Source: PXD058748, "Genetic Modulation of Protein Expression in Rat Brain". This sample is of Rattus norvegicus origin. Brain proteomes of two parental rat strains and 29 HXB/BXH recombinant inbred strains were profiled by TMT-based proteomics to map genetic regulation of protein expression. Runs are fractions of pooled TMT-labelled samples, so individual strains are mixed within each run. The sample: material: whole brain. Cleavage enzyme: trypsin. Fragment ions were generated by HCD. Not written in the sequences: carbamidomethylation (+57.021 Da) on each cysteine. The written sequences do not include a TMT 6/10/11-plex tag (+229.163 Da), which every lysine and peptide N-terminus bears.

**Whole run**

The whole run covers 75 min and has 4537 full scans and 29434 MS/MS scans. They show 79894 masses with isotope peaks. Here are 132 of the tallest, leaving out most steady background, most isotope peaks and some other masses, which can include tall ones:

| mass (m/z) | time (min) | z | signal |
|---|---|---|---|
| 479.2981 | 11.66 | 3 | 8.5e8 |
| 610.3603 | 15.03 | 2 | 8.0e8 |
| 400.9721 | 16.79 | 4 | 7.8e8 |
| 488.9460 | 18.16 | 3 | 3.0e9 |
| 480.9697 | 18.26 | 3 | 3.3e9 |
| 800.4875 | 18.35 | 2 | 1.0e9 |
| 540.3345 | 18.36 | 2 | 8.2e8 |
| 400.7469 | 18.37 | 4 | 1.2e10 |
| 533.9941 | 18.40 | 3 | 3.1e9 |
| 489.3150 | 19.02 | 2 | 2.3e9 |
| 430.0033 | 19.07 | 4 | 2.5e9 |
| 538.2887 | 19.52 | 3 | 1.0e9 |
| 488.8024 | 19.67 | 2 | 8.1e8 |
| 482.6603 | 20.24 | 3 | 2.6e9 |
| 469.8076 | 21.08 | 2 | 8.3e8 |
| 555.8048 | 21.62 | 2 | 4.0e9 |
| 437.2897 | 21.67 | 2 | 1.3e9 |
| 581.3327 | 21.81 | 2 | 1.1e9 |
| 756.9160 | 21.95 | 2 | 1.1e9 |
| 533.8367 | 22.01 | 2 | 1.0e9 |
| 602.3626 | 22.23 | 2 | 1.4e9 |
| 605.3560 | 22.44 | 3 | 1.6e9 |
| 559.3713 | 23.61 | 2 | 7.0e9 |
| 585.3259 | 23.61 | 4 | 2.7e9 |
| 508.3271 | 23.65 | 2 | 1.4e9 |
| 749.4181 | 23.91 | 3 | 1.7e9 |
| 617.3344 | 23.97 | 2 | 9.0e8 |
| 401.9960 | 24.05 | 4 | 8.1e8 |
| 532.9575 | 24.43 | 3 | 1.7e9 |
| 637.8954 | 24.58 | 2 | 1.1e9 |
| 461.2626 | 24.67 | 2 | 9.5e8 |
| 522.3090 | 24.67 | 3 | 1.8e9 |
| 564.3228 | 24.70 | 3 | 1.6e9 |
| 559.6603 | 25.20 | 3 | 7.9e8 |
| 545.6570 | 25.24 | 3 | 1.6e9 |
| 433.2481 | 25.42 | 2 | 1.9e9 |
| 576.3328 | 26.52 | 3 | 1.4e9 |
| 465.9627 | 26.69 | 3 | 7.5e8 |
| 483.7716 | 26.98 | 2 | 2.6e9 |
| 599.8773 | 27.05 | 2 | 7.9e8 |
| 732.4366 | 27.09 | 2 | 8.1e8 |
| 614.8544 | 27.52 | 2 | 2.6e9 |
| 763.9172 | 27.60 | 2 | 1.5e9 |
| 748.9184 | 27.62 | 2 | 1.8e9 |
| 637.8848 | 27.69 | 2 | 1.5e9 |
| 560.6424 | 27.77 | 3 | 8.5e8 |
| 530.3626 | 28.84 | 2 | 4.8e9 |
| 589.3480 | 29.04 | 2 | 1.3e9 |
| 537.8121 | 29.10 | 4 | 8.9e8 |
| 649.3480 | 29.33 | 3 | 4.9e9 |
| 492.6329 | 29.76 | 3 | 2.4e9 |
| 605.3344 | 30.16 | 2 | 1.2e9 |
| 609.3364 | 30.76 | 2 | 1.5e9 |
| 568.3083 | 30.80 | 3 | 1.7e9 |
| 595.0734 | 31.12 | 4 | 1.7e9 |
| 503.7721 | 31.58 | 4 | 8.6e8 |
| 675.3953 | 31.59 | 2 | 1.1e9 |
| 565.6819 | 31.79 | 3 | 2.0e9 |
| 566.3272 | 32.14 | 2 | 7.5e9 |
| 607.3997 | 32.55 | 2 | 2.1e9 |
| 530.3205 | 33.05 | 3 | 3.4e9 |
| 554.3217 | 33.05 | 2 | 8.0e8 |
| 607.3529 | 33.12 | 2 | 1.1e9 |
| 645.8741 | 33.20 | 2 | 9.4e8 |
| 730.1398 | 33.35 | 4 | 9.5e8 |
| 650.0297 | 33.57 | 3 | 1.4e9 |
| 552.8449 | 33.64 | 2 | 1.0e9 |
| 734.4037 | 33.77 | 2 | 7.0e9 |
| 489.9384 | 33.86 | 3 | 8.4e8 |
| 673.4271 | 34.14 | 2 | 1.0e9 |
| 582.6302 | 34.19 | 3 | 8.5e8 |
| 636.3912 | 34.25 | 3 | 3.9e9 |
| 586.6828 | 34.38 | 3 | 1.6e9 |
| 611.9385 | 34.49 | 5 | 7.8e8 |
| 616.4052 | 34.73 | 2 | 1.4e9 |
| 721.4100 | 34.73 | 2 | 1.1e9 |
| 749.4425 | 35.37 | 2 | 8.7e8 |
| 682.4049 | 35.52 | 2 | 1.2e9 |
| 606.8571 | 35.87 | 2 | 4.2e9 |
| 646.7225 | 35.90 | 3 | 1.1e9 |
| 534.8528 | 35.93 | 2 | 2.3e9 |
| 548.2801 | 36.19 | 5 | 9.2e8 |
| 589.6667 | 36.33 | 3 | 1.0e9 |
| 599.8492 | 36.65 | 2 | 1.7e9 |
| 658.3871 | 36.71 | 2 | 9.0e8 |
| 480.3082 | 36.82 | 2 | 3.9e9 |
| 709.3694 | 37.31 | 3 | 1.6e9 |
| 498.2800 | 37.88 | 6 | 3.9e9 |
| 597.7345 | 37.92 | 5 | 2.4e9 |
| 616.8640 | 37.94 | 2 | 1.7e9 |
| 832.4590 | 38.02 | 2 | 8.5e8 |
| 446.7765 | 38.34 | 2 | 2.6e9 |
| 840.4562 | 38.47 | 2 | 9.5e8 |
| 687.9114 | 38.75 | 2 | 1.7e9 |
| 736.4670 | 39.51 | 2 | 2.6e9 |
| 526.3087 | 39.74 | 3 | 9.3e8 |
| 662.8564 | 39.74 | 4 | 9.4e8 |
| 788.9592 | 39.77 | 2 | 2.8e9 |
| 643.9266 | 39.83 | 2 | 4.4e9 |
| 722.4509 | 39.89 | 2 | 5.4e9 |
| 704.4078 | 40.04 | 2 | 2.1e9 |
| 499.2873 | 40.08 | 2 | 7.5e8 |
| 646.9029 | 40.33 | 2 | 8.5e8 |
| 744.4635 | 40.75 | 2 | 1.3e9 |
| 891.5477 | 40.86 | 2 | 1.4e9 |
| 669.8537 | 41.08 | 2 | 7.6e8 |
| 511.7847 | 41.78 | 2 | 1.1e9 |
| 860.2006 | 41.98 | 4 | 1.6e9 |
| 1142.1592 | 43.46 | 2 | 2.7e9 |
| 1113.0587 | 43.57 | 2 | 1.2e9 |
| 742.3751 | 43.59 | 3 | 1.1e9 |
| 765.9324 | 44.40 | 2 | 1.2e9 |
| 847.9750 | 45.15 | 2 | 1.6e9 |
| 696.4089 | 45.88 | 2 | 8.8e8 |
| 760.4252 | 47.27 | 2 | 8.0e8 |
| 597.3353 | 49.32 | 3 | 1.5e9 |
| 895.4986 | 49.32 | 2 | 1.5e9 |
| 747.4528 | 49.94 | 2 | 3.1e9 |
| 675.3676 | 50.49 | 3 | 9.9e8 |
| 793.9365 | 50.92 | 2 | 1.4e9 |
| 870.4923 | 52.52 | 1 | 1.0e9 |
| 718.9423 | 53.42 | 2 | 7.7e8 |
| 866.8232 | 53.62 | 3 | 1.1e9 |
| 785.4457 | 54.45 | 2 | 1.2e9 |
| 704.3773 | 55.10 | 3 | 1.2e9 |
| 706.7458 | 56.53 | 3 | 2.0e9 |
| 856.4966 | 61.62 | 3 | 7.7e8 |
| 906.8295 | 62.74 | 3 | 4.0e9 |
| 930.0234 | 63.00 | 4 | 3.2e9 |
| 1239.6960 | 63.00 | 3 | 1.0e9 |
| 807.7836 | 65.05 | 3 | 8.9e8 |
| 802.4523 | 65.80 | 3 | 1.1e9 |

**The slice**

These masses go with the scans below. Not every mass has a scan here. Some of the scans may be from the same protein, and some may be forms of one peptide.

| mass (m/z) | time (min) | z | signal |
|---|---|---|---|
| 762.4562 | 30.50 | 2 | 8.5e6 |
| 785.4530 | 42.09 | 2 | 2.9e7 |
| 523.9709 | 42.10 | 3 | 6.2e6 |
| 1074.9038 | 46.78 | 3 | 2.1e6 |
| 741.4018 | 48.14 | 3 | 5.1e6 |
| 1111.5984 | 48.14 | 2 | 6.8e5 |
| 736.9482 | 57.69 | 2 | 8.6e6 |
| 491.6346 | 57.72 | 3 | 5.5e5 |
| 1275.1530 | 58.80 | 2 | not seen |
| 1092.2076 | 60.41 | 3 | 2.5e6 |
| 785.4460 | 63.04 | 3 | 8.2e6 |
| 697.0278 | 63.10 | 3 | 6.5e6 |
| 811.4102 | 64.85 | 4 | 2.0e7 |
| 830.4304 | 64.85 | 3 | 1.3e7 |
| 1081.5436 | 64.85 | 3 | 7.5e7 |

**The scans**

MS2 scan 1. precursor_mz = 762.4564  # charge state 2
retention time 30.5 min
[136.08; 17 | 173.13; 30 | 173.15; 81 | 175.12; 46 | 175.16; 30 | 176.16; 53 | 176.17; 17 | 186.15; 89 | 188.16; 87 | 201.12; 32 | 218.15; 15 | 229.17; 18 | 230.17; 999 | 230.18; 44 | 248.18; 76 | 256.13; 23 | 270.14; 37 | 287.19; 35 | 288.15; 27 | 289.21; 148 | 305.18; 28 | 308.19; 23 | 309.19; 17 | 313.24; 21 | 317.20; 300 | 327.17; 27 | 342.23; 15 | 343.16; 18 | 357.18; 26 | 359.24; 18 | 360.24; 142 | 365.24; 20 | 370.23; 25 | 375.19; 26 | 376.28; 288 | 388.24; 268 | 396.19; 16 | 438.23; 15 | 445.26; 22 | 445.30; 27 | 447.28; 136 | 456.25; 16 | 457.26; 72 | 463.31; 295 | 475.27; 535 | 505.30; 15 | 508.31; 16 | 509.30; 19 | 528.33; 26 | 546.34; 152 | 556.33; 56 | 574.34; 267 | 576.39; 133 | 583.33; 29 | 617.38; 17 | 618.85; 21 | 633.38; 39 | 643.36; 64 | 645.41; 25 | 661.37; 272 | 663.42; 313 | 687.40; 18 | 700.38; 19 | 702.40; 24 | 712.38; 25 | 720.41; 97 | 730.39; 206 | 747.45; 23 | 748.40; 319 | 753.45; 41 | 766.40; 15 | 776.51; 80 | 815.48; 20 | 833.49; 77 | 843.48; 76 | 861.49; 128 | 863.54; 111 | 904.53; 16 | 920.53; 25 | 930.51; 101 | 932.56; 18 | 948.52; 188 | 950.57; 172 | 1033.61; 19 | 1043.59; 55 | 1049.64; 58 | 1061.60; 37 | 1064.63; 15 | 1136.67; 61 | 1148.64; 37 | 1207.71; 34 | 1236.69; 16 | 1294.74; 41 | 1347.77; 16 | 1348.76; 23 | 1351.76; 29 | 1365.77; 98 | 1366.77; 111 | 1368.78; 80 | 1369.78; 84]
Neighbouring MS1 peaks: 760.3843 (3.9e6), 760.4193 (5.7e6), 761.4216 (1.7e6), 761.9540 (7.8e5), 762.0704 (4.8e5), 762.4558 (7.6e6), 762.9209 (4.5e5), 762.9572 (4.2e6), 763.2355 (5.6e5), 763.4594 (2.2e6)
Ion assignments: internal-SI-CO (173.13), internal-SI (201.12), whole tag (230.17), internal-SSI-H2O (270.14), internal-SSI (288.15), a(1) (289.21), b(1) (317.20), a(2) (360.24), b(2)-H2O (370.23), internal-SSIS (375.19), y(1) (376.28), b(2) (388.24), y(2)-H2O (445.30), a(3) (447.28), b(3)-H2O (457.26), y(2) (463.31), b(3) (475.27), a(4) (546.34), b(4)-H2O (556.33), b(4) (574.34), y(3) (576.39), a(5) (633.38), b(5)-H2O (643.36), y(4)-H2O (645.41), b(5) (661.37), y(4) (663.42), a(6) (720.41), b(6)-H2O (730.39), b(6) (748.40), prec-H2O++ (753.45), y(5) (776.51), a(7) (833.49), b(7)-H2O (843.48), b(7) (861.49), y(6) (863.54), a(8) (920.53), b(8)-H2O (930.51), y(7)-H2O (932.56), b(8) (948.52), y(7) (950.57), a(9) (1033.61), b(9)-H2O (1043.59), y(8) (1049.64), b(9) (1061.60), y(9) (1136.67), b(10) (1148.64), y(10) (1207.71)
Peptide matches:
#1 SASVSSISLSK - 99%
Source protein: Son of sevenless homolog 1 (Drosophila) (Sos1, A6H9Q3)

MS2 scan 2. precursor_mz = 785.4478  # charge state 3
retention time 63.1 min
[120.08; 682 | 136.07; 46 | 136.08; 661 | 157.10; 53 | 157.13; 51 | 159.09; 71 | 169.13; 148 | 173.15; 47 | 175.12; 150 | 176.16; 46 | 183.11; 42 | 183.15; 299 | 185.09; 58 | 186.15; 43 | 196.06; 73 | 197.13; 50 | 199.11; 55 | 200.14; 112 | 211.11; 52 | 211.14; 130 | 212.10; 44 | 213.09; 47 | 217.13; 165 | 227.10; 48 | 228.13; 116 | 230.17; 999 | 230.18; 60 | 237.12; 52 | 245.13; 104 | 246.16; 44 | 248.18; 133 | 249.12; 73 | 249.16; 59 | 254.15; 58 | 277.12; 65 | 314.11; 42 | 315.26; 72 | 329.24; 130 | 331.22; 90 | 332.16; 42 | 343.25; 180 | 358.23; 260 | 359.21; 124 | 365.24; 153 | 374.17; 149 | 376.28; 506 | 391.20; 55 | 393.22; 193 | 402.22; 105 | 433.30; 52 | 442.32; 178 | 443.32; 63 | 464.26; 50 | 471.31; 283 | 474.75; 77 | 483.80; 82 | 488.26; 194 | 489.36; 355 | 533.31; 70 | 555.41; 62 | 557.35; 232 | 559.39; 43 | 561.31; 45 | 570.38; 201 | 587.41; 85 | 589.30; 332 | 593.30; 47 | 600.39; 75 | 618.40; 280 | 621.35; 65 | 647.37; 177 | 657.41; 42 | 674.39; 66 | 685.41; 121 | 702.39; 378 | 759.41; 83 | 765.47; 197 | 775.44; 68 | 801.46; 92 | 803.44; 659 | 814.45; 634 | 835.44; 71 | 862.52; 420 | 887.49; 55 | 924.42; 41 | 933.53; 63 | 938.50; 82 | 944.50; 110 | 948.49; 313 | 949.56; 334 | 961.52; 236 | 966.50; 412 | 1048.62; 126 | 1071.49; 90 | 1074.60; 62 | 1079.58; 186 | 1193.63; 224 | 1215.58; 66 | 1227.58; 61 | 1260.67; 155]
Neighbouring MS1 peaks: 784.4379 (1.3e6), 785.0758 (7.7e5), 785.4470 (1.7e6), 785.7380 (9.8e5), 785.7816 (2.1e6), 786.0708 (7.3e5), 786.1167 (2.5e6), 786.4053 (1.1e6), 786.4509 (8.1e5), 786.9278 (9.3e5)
Ion assignments: imm. F (120.08), imm. Y (136.08), internal-SP-CO (157.10), internal-SP (185.09), internal-LN-CO (200.14), internal-PF-CO (217.13), internal-LN (228.13), whole tag (230.17), internal-PF (245.13), internal-FE-CO (249.12), internal-FE (277.12), a(1) (331.22), internal-SPF (332.16), b(1) (359.21), internal-PFE (374.17), y(1) (376.28), internal-YLN (391.20), b(2) (488.26), y(2) (489.36), a(3) (561.31), b(3) (589.30), y(3)-H2O (600.39), y(3) (618.40), a(4) (674.39), b(4) (702.39), y(4) (765.47), a(5) (775.44), b(5) (803.44), y(5) (862.52), a(6) (938.50), b(6)-H2O (948.49), y(6) (949.56), b(6) (966.50), y(7) (1048.62), b(7) (1079.58), b(8) (1193.63)
Peptide matches:
#1 EETLTYLNIVSPFELK - 99%
Source protein: E3 ubiquitin-protein ligase RNF14 (Rnf14, A6J3G1)

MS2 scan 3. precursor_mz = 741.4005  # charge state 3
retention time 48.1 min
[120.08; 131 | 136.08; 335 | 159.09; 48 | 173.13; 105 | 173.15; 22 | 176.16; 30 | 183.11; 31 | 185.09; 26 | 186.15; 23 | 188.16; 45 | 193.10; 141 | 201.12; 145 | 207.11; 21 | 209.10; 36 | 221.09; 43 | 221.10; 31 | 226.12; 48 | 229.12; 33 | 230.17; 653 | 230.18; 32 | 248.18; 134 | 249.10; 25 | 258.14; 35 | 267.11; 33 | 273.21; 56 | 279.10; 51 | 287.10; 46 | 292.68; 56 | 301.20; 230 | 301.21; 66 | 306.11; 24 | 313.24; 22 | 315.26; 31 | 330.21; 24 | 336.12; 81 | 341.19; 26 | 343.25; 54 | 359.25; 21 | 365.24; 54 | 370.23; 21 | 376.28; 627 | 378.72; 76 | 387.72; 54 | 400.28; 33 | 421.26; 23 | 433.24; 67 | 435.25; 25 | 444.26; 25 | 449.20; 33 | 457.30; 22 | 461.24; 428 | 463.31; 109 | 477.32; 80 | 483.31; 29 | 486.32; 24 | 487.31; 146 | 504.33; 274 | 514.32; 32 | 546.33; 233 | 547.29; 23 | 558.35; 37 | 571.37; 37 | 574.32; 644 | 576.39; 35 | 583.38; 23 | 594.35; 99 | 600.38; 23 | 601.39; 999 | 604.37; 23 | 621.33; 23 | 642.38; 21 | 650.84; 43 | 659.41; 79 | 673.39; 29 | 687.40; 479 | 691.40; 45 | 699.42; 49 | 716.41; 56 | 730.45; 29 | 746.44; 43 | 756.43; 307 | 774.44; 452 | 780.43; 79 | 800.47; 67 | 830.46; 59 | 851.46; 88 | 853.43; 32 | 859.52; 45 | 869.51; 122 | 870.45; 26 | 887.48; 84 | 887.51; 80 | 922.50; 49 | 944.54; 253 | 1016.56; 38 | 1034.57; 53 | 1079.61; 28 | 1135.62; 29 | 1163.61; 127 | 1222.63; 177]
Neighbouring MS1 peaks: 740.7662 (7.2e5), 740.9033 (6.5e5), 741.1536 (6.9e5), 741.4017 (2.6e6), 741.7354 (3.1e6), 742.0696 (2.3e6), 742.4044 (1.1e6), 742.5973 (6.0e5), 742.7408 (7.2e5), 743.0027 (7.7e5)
Ion assignments: imm. Y (136.08), internal-IS-CO (173.13), internal-IS-H2O (183.11), internal-GY-CO (193.10), internal-IS (201.12), internal-GY (221.09), internal-PQ (226.12), internal-DI (229.12), whole tag (230.17), internal-SLG (258.14), a(1) (273.21), internal-YD (279.10), internal-GND (287.10), y(3)-NH3++ (292.68), y(3)++ (301.20), b(1) (301.21), internal-GYD (336.12), y(1)-NH3 (359.25), y(1) (376.28), a(2) (433.24), internal-LGYD (449.20), b(2) (461.24), y(2)-H2O (486.32), y(2)-NH3 (487.31), y(2) (504.33), a(3) (546.33), b(3) (574.32), y(3)-H2O (583.38), y(3) (601.39), a(4) (659.41), b(4) (687.40), y(4) (716.41), a(5) (746.44), b(5)-H2O (756.43), b(5) (774.44), y(5) (830.46), a(6) (859.52), b(6)-H2O (869.51), y(6)-NH3 (870.45), y(6) (887.48), b(6) (887.51), b(7) (944.54), b(9) (1222.63)
Peptide matches:
#1 ACLISLGYDIGNDPQK - 99%
Source protein: a variant or close relative of Alpha-actinin-4 (Actn4, Q9QXQ0)

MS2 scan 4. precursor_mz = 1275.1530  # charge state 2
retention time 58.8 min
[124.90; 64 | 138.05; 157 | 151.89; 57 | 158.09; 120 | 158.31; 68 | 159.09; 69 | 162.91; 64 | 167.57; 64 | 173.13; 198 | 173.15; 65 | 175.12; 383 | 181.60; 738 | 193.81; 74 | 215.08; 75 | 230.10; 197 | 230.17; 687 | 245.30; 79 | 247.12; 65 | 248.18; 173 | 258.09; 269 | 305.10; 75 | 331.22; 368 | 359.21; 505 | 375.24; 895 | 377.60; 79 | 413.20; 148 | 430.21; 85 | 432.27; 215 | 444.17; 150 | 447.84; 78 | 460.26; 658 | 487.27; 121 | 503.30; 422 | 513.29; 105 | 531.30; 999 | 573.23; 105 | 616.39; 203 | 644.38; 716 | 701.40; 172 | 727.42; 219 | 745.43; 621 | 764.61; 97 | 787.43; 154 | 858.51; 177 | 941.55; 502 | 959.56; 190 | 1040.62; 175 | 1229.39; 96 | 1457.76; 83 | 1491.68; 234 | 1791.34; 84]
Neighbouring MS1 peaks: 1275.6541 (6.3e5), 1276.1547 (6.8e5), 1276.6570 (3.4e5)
Ion assignments: y(1)-NH3 (158.09), imm. W (159.09), y(1) (175.12), internal-PC-CO (230.10), whole tag (230.17), internal-PC (258.09), a(1) (331.22), b(1) (359.21), y(3) (375.24), internal-PSLD (413.20), a(2) (432.27), internal-PCW (444.17), b(2) (460.26), a(3) (503.30), b(3)-H2O (513.29), b(3) (531.30), a(4) (616.39), b(4) (644.38), b(5)-H2O (727.42), b(5) (745.43), y(7) (787.43), b(6) (858.51), b(7)-H2O (941.55), b(7) (959.56), b(8)-H2O (1040.62), y(12) (1491.68)
Peptide matches:
#1 ETALTLTVPCWTCPSLDSLR - 99%
Source protein: Stonin-2 (Ston2, D4AB66)

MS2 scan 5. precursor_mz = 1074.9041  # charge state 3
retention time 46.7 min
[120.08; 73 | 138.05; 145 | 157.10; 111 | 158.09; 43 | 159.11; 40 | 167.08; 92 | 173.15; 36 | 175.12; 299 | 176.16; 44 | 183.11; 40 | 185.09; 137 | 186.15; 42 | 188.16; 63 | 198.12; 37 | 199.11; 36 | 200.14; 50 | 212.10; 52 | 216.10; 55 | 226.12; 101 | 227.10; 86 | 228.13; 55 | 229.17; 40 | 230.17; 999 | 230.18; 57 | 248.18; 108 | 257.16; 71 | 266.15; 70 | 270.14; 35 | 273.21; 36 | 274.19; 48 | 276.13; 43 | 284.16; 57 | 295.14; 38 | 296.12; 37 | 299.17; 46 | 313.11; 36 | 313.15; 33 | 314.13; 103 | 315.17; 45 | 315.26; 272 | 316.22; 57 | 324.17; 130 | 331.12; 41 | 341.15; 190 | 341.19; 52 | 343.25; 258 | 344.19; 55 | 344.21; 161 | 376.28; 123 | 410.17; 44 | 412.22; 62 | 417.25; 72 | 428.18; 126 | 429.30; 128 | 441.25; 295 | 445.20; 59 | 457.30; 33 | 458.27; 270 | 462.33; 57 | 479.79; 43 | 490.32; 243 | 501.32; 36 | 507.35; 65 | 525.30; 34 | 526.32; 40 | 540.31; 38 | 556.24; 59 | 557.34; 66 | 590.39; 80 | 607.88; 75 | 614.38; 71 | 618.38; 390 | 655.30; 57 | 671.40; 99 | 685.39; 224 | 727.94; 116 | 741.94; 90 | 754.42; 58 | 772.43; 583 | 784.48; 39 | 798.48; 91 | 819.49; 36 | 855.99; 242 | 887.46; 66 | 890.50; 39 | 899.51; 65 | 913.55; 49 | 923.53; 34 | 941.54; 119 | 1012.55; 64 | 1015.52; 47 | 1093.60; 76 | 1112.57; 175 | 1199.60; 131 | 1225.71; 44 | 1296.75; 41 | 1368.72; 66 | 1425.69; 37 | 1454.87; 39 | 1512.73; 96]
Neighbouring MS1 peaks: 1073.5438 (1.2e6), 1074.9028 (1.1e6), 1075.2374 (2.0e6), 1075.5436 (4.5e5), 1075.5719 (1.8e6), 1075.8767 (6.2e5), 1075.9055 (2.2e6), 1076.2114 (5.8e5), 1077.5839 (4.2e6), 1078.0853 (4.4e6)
Ion assignments: imm. F (120.08), internal-PS-CO (157.10), y(1)-NH3 (158.09), internal-PS-H2O (167.08), y(1) (175.12), internal-PS (185.09), internal-QP-CO (198.12), internal-PE-CO (199.11), internal-LN-CO (200.14), internal-SQ (216.10), internal-QP (226.12), internal-PE (227.10), internal-LN (228.13), whole tag (230.17), y(2)-NH3 (257.16), internal-VPS-H2O (266.15), y(2) (274.19), internal-FQ (276.13), internal-VPS (284.16), internal-QPS-H2O (295.14), internal-SPE-H2O (296.12), internal-QDS-H2O (313.11), internal-QPS (313.15), internal-SPE (314.13), internal-SLN (315.17), a(1) (315.26), internal-QDS (331.12), internal-PQD (341.15), internal-PSR (341.19), b(1) (343.25), y(3)-NH3 (344.19), internal-PSLN (412.22), internal-SPQD (428.18), y(4)-NH3 (441.25), y(4) (458.27), a(2) (462.33), b(6)++ (479.79), b(2) (490.32), internal-PSLNL (525.30), y(5)-NH3 (540.31), internal-PQDSQ (556.24), y(5) (557.34), a(3) (590.39), b(3) (618.38), internal-PQDSQV (655.30), y(6) (685.39), b(11)++ (741.94), y(7)-H2O (754.42), y(7) (772.43), b(12)++ (798.48), b(13)++ (855.99), y(8) (887.46), b(14)-H2O++ (890.50), b(14)++ (899.51), b(6)-NH3 (941.54), b(16)++ (1012.55), y(9) (1015.52), y(10) (1112.57), y(11) (1199.60), y(13) (1425.69), y(14) (1512.73)
Peptide matches:
#1 LFQPSRPSLNLLDSPESPQDSQVPSVR - 99%
Source protein: Phosphorylase b kinase regulatory subunit alpha, skeletal muscle isoform (Phka1, Q64649)

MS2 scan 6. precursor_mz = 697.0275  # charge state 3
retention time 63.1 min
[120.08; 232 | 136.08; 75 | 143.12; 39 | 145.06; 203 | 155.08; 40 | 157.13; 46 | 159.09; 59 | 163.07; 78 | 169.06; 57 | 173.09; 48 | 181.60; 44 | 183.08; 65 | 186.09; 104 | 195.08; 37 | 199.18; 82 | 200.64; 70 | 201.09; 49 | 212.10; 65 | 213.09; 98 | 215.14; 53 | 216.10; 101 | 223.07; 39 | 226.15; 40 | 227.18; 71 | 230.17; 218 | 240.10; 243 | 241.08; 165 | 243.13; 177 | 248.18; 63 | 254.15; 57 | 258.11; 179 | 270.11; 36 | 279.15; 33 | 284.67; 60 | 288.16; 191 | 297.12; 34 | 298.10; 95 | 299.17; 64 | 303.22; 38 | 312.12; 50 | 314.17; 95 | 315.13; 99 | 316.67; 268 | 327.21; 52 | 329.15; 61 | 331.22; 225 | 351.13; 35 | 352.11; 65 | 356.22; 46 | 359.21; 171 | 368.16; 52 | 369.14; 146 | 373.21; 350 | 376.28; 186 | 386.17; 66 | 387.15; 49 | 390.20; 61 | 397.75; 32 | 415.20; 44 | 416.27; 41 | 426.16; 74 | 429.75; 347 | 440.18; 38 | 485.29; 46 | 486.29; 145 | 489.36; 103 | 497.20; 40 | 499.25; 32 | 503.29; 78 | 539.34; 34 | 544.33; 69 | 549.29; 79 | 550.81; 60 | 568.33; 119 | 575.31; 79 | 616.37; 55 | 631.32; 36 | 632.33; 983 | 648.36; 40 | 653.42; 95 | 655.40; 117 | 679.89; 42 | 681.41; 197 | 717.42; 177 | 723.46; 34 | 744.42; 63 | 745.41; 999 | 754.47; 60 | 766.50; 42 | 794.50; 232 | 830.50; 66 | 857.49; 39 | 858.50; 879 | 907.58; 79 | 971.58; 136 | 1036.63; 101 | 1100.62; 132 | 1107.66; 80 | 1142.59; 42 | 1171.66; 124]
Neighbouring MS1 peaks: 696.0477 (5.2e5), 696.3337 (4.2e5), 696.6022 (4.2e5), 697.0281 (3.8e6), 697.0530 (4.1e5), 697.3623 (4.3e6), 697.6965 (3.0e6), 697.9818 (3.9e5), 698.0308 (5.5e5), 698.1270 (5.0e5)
Ion assignments: y(2)-H2O (145.06), y(2) (163.07), y(3)-H2O (216.10), whole tag (230.17), internal-EAG-H2O (240.10), internal-EAG (258.11), internal-GQE-H2O (297.12), internal-LGQ (299.17), a(1) (303.22), internal-LEA (314.17), internal-GQE (315.13), internal-QEA (329.15), b(1) (331.22), internal-LLE (356.22), internal-QEQ-H2O (368.16), internal-EQE-H2O (369.14), internal-QEQ (386.17), internal-EQE (387.15), internal-PM(ox)GL (415.20), b(4)-CH4SO (568.33), b(3) (575.31), b(4) (632.33), b(5)-CH4SO (681.41), a(5) (717.42), b(5) (745.41), b(6)-CH4SO (794.50), a(6) (830.50), b(6) (858.50), b(7)-CH4SO (907.58), b(7) (971.58), b(8)-CH4SO (1036.63), b(8) (1100.62), b(9)-CH4SO (1107.66), b(9) (1171.66)
Peptide matches:
#1 TPM(ox)GLLLEALGQEQEAGS - 99%
Source protein: PRA1 family protein (Praf2, A0A0G2JTX2)

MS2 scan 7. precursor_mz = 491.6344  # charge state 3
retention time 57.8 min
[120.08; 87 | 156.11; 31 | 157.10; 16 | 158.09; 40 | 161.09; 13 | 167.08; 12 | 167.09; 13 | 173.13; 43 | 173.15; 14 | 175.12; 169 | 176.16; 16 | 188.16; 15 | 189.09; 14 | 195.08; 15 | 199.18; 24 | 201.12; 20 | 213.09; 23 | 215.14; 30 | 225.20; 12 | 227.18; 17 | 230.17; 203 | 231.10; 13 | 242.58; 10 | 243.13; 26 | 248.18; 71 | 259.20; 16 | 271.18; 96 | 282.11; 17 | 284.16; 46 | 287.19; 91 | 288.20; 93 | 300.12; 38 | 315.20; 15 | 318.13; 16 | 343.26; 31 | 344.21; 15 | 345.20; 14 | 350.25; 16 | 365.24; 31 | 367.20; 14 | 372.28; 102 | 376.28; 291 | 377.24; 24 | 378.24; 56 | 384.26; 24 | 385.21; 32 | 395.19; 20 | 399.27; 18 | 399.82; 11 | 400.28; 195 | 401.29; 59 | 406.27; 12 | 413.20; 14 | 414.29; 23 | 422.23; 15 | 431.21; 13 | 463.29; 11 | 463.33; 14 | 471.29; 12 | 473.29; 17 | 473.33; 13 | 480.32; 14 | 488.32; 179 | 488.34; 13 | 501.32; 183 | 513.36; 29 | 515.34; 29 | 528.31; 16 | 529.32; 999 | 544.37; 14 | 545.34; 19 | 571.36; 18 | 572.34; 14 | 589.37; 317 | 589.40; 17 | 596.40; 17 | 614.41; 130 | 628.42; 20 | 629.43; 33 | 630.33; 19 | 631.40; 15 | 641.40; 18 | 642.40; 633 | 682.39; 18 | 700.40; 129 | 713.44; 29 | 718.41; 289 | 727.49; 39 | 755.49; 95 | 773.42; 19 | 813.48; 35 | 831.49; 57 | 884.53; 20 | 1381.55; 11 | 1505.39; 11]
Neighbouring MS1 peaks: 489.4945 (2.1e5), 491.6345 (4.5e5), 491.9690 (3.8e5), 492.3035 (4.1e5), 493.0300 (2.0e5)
Ion assignments: y(1)-NH3 (158.09), internal-TS-CO (161.09), internal-SL-CO (173.13), y(1) (175.12), internal-TS (189.09), internal-LL-CO (199.18), internal-SL (201.12), internal-ET-H2O (213.09), internal-LE-CO (215.14), internal-LL (227.18), whole tag (230.17), internal-ET (231.10), internal-LE (243.13), a(1) (259.20), y(2)-NH3 (271.18), b(1) (287.19), y(2) (288.20), internal-ETS-H2O (300.12), internal-ETS (318.13), a(2) (372.28), y(3)-NH3 (384.26), b(2) (400.28), y(3) (401.29), internal-LETS (431.21), y(4)-NH3 (471.29), y(4) (488.32), a(3) (501.32), y(9)-H2O++ (528.31), b(3) (529.32), y(5)-H2O (571.36), y(5)-NH3 (572.34), y(5) (589.37), a(4) (614.41), b(4) (642.40), y(6)-H2O (700.40), y(6) (718.41), a(5) (727.49), b(5) (755.49), y(7)-H2O (813.48), y(7) (831.49), b(6) (884.53)
Peptide matches:
#1 GLELLETSLLR - 99%
Source protein: FKBP-associated protein, isoform CRA_a (Glmn, A6KPI8)

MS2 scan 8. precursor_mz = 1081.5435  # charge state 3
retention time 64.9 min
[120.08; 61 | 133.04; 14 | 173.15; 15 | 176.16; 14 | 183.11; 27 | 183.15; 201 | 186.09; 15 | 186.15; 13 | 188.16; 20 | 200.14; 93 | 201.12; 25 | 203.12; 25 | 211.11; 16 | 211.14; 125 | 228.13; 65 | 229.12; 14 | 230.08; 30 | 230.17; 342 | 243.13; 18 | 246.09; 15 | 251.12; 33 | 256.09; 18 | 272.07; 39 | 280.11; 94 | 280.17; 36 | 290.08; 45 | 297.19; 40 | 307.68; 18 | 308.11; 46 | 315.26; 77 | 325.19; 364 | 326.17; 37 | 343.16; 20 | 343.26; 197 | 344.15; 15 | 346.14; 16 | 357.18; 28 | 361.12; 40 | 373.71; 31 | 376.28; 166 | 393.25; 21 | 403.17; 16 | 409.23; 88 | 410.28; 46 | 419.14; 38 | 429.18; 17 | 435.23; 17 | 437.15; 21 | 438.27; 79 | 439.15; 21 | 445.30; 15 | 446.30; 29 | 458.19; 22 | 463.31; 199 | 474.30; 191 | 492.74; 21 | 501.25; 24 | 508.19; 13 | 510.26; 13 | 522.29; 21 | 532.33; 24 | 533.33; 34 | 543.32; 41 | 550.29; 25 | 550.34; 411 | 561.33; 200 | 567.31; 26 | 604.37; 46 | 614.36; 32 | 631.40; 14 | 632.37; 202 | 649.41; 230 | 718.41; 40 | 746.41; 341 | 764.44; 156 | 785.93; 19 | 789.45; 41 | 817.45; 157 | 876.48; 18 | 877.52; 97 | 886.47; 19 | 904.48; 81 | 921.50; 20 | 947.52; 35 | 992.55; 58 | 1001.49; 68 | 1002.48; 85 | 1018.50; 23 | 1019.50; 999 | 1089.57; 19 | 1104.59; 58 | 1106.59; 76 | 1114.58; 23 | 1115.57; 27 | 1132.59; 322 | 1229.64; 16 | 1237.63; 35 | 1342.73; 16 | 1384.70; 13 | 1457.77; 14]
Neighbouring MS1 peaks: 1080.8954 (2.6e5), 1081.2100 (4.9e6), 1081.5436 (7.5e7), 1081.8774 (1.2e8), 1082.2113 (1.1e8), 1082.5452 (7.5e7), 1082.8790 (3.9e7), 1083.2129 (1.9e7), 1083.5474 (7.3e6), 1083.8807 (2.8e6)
Ion assignments: imm. F (120.08), imm. C(cam) (133.04), internal-LP-CO (183.15), internal-AN (186.09), internal-LN-CO (200.14), internal-DL-CO (201.12), internal-LP (211.14), internal-LN (228.13), internal-DL (229.12), internal-ND (230.08), whole tag (230.17), internal-IE (243.13), internal-MN (246.09), internal-EC-H2O (272.07), internal-CF-CO (280.11), internal-EC (290.08), internal-CF (308.11), a(1) (315.26), internal-PLN (325.19), internal-DLP (326.17), internal-NDL (343.16), b(1) (343.26), internal-DLD (344.15), internal-NIE (357.18), internal-MND (361.12), y(1) (376.28), internal-IEC (403.17), internal-ECF-H2O (419.14), internal-ECF (437.15), internal-LPLN (438.27), internal-CFM (439.15), y(2)-H2O (445.30), a(2) (446.30), internal-NDLD (458.19), y(2) (463.31), b(2) (474.30), internal-FMND (508.19), y(3)-H2O (532.33), a(3) (533.33), b(3)-H2O (543.32), y(3) (550.34), b(3) (561.33), internal-PLNIE (567.31), a(4) (604.37), b(4)-H2O (614.36), y(4)-H2O (631.40), b(4) (632.37), y(4) (649.41), a(5) (718.41), b(5) (746.41), y(5) (764.44), a(6) (789.45), b(6) (817.45), a(7) (876.48), y(6) (877.52), b(7)-H2O (886.47), b(7) (904.48), y(7) (992.55), b(8)-H2O (1001.49), b(8)-NH3 (1002.48), b(8) (1019.50), y(8)-NH3 (1089.57), a(9) (1104.59), y(8) (1106.59), b(9)-H2O (1114.58), b(9)-NH3 (1115.57), b(9) (1132.59), b(10) (1229.64), y(9) (1237.63), b(11) (1342.73), y(10) (1384.70)
Peptide matches:
#1 LMSANASDLPLNIECFMNDLDVSSK - 99%
Source protein: Heat shock 70 kDa protein 4L (Hspa4l, F7F2F3)

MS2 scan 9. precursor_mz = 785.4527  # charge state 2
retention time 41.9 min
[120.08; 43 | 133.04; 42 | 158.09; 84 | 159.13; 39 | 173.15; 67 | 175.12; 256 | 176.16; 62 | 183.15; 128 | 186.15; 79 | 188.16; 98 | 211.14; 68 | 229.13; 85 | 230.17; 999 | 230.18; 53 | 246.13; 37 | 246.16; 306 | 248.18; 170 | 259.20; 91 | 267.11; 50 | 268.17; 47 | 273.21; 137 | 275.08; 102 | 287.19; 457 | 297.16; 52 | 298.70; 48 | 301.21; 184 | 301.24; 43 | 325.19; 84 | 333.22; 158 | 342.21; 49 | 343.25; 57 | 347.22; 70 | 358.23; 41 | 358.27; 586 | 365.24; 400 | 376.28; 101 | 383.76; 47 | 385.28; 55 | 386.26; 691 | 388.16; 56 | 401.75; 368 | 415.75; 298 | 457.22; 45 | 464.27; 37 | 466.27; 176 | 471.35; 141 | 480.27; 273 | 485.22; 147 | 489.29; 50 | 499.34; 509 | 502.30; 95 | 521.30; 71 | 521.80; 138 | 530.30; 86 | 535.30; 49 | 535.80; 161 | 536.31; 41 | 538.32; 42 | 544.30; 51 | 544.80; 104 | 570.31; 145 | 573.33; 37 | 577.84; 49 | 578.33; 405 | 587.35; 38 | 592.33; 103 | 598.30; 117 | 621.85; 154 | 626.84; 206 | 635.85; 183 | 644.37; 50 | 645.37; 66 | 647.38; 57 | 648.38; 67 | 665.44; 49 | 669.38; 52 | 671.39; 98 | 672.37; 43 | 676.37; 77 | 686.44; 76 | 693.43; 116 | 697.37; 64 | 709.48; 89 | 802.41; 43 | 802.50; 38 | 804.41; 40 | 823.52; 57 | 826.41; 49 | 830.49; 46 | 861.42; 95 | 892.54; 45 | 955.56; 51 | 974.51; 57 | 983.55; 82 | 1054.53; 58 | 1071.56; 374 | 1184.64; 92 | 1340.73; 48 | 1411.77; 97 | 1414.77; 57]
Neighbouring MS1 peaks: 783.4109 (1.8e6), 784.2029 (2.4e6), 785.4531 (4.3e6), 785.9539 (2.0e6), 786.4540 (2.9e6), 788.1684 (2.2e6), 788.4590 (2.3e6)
Ion assignments: imm. C(cam) (133.04), y(1)-NH3 (158.09), y(1) (175.12), y(2)-NH3 (229.13), whole tag (230.17), y(2) (246.16), a(1) (259.20), internal-PLG (268.17), internal-GGC (275.08), b(1) (287.19), internal-PLGG (325.19), a(2) (358.27), b(2) (386.26), internal-LGGC (388.16), a(3) (471.35), internal-PLGGC (485.22), b(3) (499.34), y(5) (587.35), internal-PLGGCL (598.30), b(5) (709.48), y(7) (804.41), b(7) (823.52), y(8) (861.42), a(8) (955.56), y(9) (974.51), b(8) (983.55), y(10)-NH3 (1054.53), y(10) (1071.56), y(11) (1184.64)
Peptide matches:
#1 GVIPLGGCLVEAR - 99%
Source protein: Pleckstrin homology domain-containing family D member 1 (Plekhd1, B1WBU8)

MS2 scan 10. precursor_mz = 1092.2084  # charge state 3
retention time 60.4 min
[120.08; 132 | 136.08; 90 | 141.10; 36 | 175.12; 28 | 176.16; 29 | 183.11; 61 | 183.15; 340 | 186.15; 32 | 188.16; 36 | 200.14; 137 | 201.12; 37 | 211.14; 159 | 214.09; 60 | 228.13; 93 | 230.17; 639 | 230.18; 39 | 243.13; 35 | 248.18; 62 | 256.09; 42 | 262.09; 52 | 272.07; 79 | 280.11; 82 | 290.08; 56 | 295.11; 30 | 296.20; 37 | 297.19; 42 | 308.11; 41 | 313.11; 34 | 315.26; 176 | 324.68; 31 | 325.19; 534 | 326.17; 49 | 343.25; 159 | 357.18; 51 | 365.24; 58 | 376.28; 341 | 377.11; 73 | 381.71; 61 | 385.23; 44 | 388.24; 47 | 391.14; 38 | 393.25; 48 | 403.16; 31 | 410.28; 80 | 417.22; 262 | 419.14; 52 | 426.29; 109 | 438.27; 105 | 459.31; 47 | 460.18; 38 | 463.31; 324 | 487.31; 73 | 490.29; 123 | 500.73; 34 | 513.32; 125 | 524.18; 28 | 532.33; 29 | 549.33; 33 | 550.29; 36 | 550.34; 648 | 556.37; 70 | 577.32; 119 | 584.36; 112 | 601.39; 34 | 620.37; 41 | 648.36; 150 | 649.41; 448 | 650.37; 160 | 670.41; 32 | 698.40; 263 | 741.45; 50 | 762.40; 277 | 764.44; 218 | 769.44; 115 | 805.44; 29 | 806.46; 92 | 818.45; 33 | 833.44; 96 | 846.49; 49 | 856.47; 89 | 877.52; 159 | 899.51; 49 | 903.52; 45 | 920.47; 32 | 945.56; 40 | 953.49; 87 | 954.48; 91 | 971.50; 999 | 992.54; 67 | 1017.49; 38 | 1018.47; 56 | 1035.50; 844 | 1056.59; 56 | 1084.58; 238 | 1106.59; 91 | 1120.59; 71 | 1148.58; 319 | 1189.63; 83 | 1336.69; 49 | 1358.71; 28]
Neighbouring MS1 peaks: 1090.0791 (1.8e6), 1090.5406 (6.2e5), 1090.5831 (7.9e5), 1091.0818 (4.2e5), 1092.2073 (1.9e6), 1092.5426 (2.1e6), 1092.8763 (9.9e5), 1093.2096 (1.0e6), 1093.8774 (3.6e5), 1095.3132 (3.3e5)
Relative to scan 8, the neutral mass is about 31.99 Da heavier. Recurring here: that scan's y(1), y(2), y(3), y(4), y(5), y(6), y(7) and y(8).
Ion assignments: imm. F (120.08), whole tag (230.17), a(1) (315.26), internal-PLN (325.19), internal-DLP (326.17), b(1) (343.25), internal-NIE (357.18), y(1) (376.28), internal-M(ox)ND (377.11), internal-IEC (403.16), b(2)-CH4SO (426.29), internal-LPLN (438.27), y(2) (463.31), b(2) (490.29), b(3)-CH4SO (513.32), internal-FM(ox)ND (524.18), y(3)-H2O (532.33), a(3) (549.33), y(3) (550.34), b(3) (577.32), b(4)-CH4SO (584.36), a(4) (620.37), b(4) (648.36), y(4) (649.41), b(5)-CH4SO (698.40), b(5) (762.40), y(5) (764.44), b(6)-CH4SO (769.44), a(6) (805.44), b(6) (833.44), b(7)-CH4SO (856.47), y(6) (877.52), b(7) (920.47), b(8)-CH4SO (971.50), y(7) (992.54), b(8)-H2O (1017.49), b(8)-NH3 (1018.47), b(8) (1035.50), b(9)-CH4SO (1084.58), y(8) (1106.59), a(9) (1120.59), b(9) (1148.58), y(9)-CH4SO (1189.63), y(10)-CH4SO (1336.69), b(11) (1358.71)
Peptide matches:
#1 LM(ox)SANASDLPLNIECFM(ox)NDLDVSSK - 99%
Source protein: Heat shock 70 kDa protein 4L (Hspa4l, F7F2F3)

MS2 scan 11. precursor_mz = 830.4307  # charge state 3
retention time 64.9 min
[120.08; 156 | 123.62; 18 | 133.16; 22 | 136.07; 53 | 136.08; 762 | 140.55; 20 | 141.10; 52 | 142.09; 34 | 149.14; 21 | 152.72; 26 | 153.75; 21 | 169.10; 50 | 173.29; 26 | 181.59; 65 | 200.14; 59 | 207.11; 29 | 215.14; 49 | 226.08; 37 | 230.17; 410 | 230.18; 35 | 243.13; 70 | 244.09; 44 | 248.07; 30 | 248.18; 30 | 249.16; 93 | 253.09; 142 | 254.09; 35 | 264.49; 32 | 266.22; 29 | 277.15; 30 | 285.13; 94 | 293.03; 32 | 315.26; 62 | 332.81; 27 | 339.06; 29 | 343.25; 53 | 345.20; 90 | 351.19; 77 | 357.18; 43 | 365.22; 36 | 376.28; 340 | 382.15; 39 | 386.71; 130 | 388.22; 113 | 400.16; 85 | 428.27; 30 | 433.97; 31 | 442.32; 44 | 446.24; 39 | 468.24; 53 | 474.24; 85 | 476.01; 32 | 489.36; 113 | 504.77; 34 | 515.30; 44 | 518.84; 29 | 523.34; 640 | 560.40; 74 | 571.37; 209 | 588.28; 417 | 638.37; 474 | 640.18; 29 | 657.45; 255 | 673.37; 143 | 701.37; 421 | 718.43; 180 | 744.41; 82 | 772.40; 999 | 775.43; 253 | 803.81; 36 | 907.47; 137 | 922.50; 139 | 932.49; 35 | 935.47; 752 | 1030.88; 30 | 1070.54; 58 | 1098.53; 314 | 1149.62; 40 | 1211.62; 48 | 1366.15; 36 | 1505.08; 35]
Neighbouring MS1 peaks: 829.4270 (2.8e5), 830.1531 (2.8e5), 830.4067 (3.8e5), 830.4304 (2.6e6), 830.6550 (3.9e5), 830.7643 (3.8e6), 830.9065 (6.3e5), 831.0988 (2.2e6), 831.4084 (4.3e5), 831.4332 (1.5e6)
Ion assignments: imm. F (120.08), imm. Y (136.08), internal-IE-CO (215.14), internal-EN-H2O (226.08), whole tag (230.17), internal-IE (243.13), internal-EN (244.09), internal-YI-CO (249.16), internal-HD (253.09), internal-YI (277.15), internal-FH (285.13), b(1) (345.20), internal-ENL (357.18), y(1) (376.28), y(4)++ (388.22), internal-FHD (400.16), a(2) (446.24), b(2) (474.24), y(2) (523.34), b(3) (588.28), y(3) (638.37), a(4) (673.37), b(4) (701.37), a(5) (744.41), b(5) (772.40), y(4) (775.43), a(6) (907.47), y(5) (922.50), b(6) (935.47), a(7) (1070.54), b(7) (1098.53), y(7) (1149.62), b(8) (1211.62)
Peptide matches:
#1 DENLAYYIENLFHDFK - 99%
Source protein: Transferrin receptor protein 1 (Tfrc, Q99376)

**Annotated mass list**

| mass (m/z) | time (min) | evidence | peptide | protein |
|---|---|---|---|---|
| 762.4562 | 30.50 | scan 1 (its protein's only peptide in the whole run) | SASVSSISLSK | Sos1 (rests on one peptide) |
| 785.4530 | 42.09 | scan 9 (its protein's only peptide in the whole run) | GVIPLGGCLVEAR | Plekhd1 (rests on one peptide) |
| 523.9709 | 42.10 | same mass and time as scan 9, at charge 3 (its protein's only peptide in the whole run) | GVIPLGGCLVEAR | Plekhd1 (rests on one peptide) |
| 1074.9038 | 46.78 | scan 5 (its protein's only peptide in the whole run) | LFQPSRPSLNLLDSPESPQDSQVPSVR | Phka1 (rests on one peptide) |
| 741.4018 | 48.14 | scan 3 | ACLISLGYDIGNDPQK | a variant or close relative of Actn4 |
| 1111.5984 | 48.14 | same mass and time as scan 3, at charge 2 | ACLISLGYDIGNDPQK | a variant or close relative of Actn4 |
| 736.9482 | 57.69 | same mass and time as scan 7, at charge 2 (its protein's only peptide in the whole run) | GLELLETSLLR | Glmn (rests on one peptide) |
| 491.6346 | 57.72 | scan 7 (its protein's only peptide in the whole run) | GLELLETSLLR | Glmn (rests on one peptide) |
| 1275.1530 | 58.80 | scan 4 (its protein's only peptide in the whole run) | ETALTLTVPCWTCPSLDSLR | Ston2 (rests on one peptide) |
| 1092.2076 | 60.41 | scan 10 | LM(ox)SANASDLPLNIECFM(ox)NDLDVSSK | Hspa4l |
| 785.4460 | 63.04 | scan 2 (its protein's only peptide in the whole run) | EETLTYLNIVSPFELK | Rnf14 (rests on one peptide) |
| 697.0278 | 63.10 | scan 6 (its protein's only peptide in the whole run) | TPM(ox)GLLLEALGQEQEAGS | Praf2 (rests on one peptide) |
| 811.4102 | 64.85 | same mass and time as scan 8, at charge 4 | LMSANASDLPLNIECFMNDLDVSSK | Hspa4l |
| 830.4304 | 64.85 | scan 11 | DENLAYYIENLFHDFK | Tfrc |
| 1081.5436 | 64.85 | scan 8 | LMSANASDLPLNIECFMNDLDVSSK | Hspa4l |